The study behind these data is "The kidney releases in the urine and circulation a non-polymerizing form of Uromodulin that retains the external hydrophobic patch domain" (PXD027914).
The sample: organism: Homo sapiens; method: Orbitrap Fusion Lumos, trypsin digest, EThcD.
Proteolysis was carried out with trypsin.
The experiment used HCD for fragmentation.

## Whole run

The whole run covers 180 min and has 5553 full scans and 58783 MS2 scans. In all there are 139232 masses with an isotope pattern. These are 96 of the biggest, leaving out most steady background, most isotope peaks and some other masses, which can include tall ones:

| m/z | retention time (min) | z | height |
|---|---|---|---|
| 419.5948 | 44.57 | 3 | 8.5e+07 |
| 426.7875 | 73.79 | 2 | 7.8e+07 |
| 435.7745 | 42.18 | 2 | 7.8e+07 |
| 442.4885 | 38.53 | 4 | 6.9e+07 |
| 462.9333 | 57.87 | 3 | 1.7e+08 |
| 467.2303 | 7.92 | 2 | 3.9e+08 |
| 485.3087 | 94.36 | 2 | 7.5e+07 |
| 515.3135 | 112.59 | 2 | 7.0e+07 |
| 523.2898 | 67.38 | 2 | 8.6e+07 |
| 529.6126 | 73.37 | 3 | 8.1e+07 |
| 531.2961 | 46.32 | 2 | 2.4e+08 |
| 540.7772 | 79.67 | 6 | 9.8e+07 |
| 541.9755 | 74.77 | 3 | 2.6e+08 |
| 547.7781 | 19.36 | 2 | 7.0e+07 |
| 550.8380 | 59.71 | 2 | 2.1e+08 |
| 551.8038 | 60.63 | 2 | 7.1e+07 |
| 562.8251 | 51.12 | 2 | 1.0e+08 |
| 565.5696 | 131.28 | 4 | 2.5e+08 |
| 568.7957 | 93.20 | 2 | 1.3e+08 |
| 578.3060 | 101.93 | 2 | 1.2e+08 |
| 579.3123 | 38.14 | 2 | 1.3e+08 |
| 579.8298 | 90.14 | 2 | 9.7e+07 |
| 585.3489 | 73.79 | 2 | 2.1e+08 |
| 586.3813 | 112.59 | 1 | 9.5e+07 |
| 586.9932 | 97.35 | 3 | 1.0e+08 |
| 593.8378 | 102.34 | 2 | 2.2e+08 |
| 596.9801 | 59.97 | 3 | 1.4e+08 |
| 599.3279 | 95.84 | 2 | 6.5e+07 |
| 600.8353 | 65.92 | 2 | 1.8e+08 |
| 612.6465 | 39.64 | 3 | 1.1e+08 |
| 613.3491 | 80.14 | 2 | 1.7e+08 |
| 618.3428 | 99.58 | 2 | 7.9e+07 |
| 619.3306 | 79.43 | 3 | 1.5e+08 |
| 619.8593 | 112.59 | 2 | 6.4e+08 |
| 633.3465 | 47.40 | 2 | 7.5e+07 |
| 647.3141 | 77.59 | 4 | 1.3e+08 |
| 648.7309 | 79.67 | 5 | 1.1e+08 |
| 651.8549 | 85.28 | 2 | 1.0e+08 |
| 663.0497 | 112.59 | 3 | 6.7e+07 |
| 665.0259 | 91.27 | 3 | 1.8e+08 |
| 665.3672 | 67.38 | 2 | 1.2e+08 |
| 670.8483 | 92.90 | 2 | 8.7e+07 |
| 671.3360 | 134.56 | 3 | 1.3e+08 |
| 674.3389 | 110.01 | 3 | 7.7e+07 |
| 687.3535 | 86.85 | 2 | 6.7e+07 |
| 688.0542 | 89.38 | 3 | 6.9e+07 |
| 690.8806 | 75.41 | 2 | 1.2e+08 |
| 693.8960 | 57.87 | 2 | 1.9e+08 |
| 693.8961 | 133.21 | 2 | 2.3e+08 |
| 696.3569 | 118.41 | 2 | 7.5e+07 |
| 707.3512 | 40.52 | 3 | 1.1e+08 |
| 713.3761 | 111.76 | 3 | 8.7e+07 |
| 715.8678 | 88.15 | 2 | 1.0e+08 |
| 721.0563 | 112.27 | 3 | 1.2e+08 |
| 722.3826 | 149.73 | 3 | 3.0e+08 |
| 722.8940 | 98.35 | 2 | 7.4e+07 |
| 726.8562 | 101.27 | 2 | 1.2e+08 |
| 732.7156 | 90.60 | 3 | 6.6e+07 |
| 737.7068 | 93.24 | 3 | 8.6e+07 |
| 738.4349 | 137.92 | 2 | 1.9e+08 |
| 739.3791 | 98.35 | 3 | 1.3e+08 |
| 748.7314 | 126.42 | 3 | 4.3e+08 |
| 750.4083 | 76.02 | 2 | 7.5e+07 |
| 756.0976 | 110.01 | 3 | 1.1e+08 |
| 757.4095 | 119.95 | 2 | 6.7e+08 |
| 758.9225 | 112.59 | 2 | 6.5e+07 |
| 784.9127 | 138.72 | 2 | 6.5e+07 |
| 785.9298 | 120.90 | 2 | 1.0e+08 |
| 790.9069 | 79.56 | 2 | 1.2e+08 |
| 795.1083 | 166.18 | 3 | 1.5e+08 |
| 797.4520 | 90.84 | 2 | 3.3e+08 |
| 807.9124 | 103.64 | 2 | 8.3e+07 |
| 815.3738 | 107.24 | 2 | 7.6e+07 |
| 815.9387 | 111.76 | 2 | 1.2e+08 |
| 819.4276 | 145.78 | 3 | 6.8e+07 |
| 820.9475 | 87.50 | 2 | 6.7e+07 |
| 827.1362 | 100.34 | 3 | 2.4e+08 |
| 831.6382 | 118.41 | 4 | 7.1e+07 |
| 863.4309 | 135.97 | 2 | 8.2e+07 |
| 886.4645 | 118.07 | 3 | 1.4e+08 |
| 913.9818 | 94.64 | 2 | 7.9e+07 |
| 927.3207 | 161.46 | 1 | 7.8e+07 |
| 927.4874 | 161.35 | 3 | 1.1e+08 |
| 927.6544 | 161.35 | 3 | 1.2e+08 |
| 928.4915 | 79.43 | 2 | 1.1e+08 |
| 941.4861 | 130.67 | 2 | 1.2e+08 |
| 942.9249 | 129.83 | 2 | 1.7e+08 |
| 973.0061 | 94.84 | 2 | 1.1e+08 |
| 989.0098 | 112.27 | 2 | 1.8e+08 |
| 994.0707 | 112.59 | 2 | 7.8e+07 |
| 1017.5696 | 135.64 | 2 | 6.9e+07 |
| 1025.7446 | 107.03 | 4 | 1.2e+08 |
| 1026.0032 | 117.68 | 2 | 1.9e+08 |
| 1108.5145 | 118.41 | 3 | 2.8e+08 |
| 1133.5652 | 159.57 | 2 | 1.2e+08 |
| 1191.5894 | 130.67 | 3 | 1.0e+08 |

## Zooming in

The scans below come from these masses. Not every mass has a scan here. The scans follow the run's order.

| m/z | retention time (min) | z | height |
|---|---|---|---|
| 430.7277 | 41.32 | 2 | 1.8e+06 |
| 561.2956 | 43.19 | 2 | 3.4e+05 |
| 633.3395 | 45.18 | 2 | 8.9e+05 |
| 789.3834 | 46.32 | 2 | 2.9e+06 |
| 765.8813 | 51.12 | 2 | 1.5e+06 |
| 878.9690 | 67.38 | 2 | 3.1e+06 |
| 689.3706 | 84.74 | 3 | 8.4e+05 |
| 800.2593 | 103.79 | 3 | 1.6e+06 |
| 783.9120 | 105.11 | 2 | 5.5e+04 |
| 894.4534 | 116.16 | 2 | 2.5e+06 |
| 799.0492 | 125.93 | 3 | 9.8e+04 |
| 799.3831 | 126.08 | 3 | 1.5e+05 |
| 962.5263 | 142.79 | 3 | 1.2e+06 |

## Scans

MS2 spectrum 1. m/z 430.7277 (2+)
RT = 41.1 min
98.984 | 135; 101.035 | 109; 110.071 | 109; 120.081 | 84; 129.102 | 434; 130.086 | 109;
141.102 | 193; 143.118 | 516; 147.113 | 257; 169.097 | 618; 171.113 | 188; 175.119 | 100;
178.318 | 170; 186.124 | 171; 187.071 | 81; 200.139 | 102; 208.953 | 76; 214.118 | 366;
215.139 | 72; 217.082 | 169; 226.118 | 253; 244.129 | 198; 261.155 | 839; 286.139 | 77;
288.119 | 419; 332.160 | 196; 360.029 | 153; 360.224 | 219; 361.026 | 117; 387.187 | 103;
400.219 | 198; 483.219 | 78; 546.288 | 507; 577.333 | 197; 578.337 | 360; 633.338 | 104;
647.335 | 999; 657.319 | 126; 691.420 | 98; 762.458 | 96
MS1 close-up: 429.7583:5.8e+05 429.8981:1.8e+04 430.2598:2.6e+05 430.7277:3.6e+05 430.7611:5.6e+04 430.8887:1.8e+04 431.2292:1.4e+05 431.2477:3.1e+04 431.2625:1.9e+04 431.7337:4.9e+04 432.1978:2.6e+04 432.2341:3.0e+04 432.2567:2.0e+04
Ranking:
  (+43.01)-GLTDAVNK	fair, 80%
  something unlisted	speculative, 20%
Annotation:
b1 101.035
y1-H2O 129.102
y1-NH3 130.086
AV-CO internal 143.118
y1 147.113
AV internal 171.113
a2 186.124
DA internal 187.071
b2 214.118
LT internal 215.139
TD internal 217.082
y2-NH3 244.129
y2 261.155
DAV internal 286.139
TDA internal 288.119
y3 360.224
TDAV internal 387.187
b5-H2O 483.219
y5 546.288
y6 647.335

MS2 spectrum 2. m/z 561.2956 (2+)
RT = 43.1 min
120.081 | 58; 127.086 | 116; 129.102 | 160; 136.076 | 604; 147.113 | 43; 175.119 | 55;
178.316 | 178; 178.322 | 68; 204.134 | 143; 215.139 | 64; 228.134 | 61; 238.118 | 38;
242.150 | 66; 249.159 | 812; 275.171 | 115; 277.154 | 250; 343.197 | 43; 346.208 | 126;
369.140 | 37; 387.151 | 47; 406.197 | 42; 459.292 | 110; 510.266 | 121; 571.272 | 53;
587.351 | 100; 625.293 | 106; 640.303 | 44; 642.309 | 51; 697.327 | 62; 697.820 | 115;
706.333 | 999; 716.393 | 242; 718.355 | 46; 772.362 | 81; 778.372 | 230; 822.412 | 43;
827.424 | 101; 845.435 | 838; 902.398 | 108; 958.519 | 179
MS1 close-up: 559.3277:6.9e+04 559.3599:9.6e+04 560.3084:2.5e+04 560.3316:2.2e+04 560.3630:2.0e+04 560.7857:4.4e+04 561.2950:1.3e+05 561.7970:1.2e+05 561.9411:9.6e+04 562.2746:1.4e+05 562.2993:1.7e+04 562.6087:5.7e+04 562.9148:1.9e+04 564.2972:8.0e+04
Ranking:
  YLEEQLAAGK	firm, 99%
Annotation:
y1-H2O 129.102
immonium Y 136.076
y1 147.113
y2 204.134
QL internal 242.150
a2 249.159
y3 275.171
b2 277.154
y4 346.208
EEQ-H2O internal 369.140
EEQ internal 387.151
b3 406.197
y5 459.292
y6 587.351
y7 716.393
y8-H2O 827.424
y8 845.435
y9 958.519

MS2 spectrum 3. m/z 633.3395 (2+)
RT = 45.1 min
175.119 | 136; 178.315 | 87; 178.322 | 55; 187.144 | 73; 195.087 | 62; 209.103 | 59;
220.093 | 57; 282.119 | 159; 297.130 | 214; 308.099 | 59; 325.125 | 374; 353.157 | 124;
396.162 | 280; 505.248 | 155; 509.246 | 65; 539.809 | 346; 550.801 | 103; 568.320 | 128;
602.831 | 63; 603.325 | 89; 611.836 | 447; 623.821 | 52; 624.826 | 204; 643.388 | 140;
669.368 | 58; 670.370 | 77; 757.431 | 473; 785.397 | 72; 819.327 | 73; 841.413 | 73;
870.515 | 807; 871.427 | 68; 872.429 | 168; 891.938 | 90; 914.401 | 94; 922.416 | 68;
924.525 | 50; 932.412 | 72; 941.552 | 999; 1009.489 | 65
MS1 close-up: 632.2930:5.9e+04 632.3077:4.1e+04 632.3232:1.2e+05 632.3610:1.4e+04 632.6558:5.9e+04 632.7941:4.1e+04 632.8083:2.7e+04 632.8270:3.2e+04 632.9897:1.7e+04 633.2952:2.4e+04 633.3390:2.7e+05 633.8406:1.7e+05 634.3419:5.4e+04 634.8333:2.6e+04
Ranking:
  (+43.01)-SGHALNNQLLR	fair, 65%
  (+43.01)-SGHALNNQLIR	speculative, 25%
The I/L forms fit the peaks equally well.
Annotation (first sequence):
y1 175.119
GH internal 195.087
HA internal 209.103
a3 297.130
b3 325.125
b4 396.162
b5 509.246
y9^2+ 539.809
y10^2+ 568.320
prec-NH3^2+ 624.826
y5 643.388
y6 757.431
y7 870.515
y8-NH3 924.525
y8 941.552

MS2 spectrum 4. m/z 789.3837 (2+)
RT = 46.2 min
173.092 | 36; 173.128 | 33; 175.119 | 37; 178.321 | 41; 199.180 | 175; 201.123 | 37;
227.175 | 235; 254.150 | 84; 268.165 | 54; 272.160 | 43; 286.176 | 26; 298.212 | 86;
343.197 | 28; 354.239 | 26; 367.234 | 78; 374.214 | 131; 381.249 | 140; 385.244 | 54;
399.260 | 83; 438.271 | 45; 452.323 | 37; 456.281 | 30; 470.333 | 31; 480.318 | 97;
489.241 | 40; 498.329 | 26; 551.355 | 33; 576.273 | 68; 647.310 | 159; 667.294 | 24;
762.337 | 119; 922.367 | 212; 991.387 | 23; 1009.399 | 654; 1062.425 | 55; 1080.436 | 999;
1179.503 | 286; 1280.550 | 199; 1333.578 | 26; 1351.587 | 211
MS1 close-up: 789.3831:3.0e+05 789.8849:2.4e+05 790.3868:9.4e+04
Ranking:
  LLATVASC(+57.02)DASDAQR	firm, 99%
Annotation:
AT internal 173.092
TV-CO internal 173.128
y1 175.119
a2 199.180
TV internal 201.123
b2 227.175
ATV-H2O internal 254.150
LAT-H2O internal 268.165
ATV internal 272.160
LAT internal 286.176
b3 298.212
ATVA internal 343.197
y3 374.214
b4-H2O 381.249
LATV internal 385.244
b4 399.260
a5 470.333
b5-H2O 480.318
y4 489.241
b5 498.329
b6-H2O 551.355
y5 576.273
y6 647.310
y13-H2O^2+ 667.294
y7 762.337
y8 922.367
y9-H2O 991.387
y9 1009.399
y10-H2O 1062.425
y10 1080.436
y11 1179.503
y12 1280.550
y13-H2O 1333.578
y13 1351.587

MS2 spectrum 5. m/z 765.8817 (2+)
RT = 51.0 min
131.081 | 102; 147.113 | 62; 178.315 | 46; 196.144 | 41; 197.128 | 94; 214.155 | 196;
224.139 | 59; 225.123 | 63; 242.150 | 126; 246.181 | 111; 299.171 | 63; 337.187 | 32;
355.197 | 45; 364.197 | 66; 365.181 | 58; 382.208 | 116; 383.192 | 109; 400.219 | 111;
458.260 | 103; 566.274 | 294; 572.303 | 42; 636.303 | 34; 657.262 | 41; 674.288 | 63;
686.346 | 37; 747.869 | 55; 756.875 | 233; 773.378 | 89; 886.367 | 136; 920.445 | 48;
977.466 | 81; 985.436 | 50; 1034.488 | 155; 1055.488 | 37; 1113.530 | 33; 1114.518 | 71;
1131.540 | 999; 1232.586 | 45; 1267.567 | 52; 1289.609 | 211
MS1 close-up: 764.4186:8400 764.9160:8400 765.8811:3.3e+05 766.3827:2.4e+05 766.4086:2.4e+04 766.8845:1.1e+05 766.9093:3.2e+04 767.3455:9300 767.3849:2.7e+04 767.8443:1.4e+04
Ranking:
  QLGTPGGFSNNPDVK	firm, 99%
Annotation:
y1 147.113
a2 214.155
b2-H2O 224.139
b2-NH3 225.123
b2 242.150
y2 246.181
b3 299.171
b4-H2O 382.208
b4-NH3 383.192
b4 400.219
y4 458.260
y11^2+ 566.274
y5 572.303
y13-H2O^2+ 636.303
y6 686.346
prec-H2O^2+ 756.875
y7 773.378
y8 920.445
y9 977.466
y10 1034.488
b11-H2O 1055.488
y11-H2O 1113.530
y11-NH3 1114.518
y11 1131.540
y12 1232.586
b13-H2O 1267.567
y13 1289.609

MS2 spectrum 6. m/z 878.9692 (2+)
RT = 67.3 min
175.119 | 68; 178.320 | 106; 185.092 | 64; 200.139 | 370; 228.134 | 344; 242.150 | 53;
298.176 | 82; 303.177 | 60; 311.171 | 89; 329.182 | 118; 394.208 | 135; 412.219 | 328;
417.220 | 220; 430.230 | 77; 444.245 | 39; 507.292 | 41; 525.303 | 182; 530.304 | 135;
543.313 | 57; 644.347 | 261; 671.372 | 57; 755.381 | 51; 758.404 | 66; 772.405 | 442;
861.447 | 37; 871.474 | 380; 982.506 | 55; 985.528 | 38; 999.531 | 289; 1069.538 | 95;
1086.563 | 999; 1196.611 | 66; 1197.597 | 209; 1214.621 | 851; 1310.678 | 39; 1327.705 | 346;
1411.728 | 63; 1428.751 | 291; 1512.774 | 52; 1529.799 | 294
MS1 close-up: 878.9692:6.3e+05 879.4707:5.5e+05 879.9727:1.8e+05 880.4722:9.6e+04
Ranking:
  NITTLQSQVQNLNQR	firm, 99%
Annotation:
y1 175.119
a2 200.139
b2 228.134
LQ internal 242.150
y2 303.177
b3-H2O 311.171
b3 329.182
b4-H2O 412.219
y3 417.220
b4 430.230
TTLQ internal 444.245
b5-H2O 525.303
y4 530.304
b5 543.313
y5 644.347
b6 671.372
y6-NH3 755.381
b7 758.404
y6 772.405
y7 871.474
y8-NH3 982.506
b9 985.528
y8 999.531
y9-NH3 1069.538
y9 1086.563
y10-H2O 1196.611
y10-NH3 1197.597
y10 1214.621
y11-NH3 1310.678
y11 1327.705
y12-NH3 1411.728
y12 1428.751
y13-NH3 1512.774
y13 1529.799

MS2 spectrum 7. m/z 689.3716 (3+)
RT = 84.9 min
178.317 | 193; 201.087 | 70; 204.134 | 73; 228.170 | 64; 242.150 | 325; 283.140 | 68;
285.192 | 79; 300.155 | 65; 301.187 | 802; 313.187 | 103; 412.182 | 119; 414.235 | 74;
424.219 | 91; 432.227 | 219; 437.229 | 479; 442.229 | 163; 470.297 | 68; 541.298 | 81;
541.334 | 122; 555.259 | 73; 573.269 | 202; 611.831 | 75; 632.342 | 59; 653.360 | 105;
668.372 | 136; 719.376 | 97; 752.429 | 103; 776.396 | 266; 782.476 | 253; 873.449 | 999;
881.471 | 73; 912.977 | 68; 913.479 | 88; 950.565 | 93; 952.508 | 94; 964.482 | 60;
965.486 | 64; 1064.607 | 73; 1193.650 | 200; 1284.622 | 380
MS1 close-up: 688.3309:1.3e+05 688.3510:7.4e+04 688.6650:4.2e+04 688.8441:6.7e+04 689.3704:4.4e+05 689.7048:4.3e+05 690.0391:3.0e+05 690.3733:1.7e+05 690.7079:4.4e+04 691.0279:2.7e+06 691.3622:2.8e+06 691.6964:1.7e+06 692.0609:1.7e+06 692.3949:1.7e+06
Ranking:
  AGLAEVKLPANEPGSSIMPGK	firm, 99%
Annotation:
AE internal 201.087
y2 204.134
VK internal 228.170
b3 242.150
PAN internal 283.140
a4 285.192
AEV internal 300.155
y3 301.187
b4 313.187
PANE internal 412.182
a5 414.235
b5-H2O 424.219
y4 432.227
y9^2+ 437.229
b5 442.229
EVKL internal 470.297
b6 541.298
PGSSIM internal 573.269
y6 632.342
y7 719.376
y8 776.396
b8 782.476
y9 873.449
y18^2+ 912.977
y18^2+ isotope 913.479
b10 950.565
b11 1064.607
b12 1193.650
y13 1284.622

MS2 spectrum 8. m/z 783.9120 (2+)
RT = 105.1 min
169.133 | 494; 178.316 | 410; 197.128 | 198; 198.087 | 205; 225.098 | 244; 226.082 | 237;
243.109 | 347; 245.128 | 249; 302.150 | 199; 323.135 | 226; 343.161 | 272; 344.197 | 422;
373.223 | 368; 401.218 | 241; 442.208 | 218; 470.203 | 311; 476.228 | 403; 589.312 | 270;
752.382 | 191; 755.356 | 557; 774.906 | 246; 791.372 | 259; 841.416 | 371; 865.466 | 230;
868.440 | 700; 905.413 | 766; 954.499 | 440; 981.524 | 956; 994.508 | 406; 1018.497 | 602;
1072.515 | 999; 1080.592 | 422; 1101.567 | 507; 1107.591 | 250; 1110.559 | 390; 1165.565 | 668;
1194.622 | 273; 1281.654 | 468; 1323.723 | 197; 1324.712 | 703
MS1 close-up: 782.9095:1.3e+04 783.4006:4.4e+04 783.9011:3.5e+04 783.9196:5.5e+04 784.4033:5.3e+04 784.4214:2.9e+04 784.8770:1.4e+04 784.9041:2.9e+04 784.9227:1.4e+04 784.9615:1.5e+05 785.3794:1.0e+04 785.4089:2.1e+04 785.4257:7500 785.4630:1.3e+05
Ranking:
  QNPFVIITEYNTK	good, 90%
Annotation:
b2-H2O 225.098
b2-NH3 226.082
b2 243.109
b3-NH3 323.135
y3-H2O 344.197
b4-NH3 470.203
y6 755.356
prec-H2O^2+ 774.906
y7 868.440
y8 981.524
y9 1080.592
y11 1324.712

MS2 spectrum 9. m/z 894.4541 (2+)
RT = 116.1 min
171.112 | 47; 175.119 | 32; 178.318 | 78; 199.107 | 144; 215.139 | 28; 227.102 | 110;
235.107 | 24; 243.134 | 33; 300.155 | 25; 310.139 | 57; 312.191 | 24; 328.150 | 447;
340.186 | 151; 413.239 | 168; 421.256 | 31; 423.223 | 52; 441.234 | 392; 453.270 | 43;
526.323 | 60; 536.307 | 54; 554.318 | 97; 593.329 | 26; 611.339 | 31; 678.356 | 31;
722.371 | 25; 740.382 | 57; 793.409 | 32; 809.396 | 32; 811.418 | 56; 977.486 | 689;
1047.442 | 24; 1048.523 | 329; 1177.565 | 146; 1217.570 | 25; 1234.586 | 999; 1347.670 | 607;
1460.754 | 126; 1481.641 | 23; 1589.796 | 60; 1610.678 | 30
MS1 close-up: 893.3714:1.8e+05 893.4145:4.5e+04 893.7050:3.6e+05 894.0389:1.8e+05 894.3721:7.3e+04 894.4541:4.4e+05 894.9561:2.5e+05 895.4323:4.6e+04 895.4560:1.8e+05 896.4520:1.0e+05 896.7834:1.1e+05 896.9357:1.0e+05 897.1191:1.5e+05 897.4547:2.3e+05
Ranking:
  TPEIIGEAPAMQEVFR	firm, 99%
Annotation:
a2 171.112
y1 175.119
b2 199.107
EI-CO internal 215.139
PE internal 227.102
EI internal 243.134
a3 300.155
b3-H2O 310.139
b3 328.150
PEI internal 340.186
a4 413.239
y3 421.256
b4-H2O 423.223
b4 441.234
PEII internal 453.270
a5 526.323
b5-H2O 536.307
b5 554.318
b6-H2O 593.329
b6 611.339
y5 678.356
b7-H2O 722.371
b7 740.382
b8-H2O 793.409
y6 809.396
b8 811.418
y8 977.486
y9 1048.523
y10 1177.565
y11-NH3 1217.570
y11 1234.586
y12 1347.670
y13 1460.754
y14 1589.796

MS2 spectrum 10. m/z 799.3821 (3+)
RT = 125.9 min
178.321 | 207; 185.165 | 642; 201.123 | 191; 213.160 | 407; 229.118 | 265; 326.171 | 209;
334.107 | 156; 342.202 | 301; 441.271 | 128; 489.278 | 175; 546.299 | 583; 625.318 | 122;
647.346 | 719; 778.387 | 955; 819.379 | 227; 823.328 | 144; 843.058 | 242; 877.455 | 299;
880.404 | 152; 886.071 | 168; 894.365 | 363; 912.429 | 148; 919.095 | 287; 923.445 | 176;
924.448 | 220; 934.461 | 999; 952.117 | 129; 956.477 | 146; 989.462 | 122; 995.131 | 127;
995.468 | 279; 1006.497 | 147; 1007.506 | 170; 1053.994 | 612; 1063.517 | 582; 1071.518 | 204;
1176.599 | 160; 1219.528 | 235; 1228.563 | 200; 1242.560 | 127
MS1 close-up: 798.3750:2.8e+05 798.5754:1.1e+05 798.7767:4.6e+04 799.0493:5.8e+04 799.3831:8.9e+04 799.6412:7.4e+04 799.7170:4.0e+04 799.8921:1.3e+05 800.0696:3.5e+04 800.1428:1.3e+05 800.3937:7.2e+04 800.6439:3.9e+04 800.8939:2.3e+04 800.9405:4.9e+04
Ranking:
  MSDAPSYAAPVEIGEVMTGGAVSR with an M+1 precursor	good, 90%
Annotation:
PVE internal 326.171
b3 334.107
VEI internal 342.202
y5 489.278
y6 546.299
PVEIGE internal 625.318
y7 647.346
y8 778.387
b8 823.328
y9 877.455
b9 894.365
y10-NH3 989.462
y10 1006.497
y10 isotope 1007.506
y11 1063.517
y12 1176.599
b12 1219.528

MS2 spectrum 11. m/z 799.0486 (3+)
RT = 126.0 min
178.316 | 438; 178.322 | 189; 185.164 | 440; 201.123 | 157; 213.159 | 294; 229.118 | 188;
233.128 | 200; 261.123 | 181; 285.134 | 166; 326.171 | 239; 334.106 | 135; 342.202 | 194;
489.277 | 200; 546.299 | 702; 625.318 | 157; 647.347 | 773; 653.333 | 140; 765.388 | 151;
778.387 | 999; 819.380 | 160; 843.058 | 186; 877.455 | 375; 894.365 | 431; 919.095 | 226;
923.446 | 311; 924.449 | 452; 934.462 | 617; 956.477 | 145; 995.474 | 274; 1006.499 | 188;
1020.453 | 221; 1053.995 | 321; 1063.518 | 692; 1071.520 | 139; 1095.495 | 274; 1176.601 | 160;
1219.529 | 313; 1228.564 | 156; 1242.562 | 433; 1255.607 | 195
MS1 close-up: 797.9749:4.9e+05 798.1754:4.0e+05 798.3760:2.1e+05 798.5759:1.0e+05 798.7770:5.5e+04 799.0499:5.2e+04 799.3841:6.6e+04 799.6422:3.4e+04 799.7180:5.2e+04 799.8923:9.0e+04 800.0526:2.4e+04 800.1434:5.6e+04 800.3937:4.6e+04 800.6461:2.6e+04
Ranking:
  MSDAPSYAAPVEIGEVMTGGAVSR	good, 90%
Annotation:
VE-CO internal 201.123
VE internal 229.118
PVE internal 326.171
b3 334.106
VEI internal 342.202
y5 489.277
y6 546.299
PVEIGE internal 625.318
y7 647.347
y13^2+ 653.333
y8 778.387
y9 877.455
b9 894.365
y10 1006.499
y11 1063.518
y12 1176.601
b12 1219.529

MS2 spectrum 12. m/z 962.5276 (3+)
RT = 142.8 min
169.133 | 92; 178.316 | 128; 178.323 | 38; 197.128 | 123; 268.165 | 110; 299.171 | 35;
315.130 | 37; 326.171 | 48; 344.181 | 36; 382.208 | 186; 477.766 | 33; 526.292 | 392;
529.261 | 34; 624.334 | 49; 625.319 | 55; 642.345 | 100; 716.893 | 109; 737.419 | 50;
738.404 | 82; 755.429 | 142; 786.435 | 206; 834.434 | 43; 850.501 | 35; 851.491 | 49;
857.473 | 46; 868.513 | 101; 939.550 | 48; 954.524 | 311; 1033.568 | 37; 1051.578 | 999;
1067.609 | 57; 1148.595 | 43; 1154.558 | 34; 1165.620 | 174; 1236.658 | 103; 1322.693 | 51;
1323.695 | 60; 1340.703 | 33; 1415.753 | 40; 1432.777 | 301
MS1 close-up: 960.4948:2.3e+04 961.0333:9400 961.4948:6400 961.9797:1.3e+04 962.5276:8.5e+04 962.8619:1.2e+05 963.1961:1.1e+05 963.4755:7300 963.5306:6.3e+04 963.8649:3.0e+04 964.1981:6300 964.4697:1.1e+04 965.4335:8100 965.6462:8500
Ranking:
  ITELNALIAQGESIPVANPPAPIQTEAK	firm, 99%
Annotation:
b2-H2O 197.128
PVA internal 268.165
LNA internal 299.171
QGE internal 315.130
b3-H2O 326.171
b3 344.181
PVAN internal 382.208
y9^2+ 477.766
y10^2+ 526.292
b6-H2O 624.334
b6-NH3 625.319
b6 642.345
y14^2+ 716.893
b7-H2O 737.419
b7-NH3 738.404
b7 755.429
y7 786.435
b8-H2O 850.501
b8-NH3 851.491
y8 857.473
b8 868.513
b9 939.550
y9 954.524
y10-H2O 1033.568
y10 1051.578
b10 1067.609
y11-NH3 1148.595
y11 1165.620
y12 1236.658
b13-H2O 1322.693
b13-H2O isotope 1323.695
b13 1340.703
y14-NH3 1415.753
y14 1432.777

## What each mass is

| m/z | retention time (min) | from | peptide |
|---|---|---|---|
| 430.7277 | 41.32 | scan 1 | (+43.01)-GLTDAVNK (uncertain) |
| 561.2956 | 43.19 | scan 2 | YLEEQLAAGK |
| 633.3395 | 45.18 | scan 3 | (+43.01)-SGHALNNQLLR (I or L uncertain) |
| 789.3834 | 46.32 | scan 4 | LLATVASC(+57.02)DASDAQR |
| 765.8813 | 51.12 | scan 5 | QLGTPGGFSNNPDVK |
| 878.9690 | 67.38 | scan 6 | NITTLQSQVQNLNQR |
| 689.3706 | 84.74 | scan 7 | AGLAEVKLPANEPGSSIMPGK |
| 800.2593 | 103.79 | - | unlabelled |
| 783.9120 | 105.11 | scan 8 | QNPFVIITEYNTK |
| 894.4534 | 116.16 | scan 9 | TPEIIGEAPAMQEVFR |
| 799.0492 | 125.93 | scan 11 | MSDAPSYAAPVEIGEVMTGGAVSR |
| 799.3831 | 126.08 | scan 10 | MSDAPSYAAPVEIGEVMTGGAVSR with an M+1 precursor |
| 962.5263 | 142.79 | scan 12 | ITELNALIAQGESIPVANPPAPIQTEAK |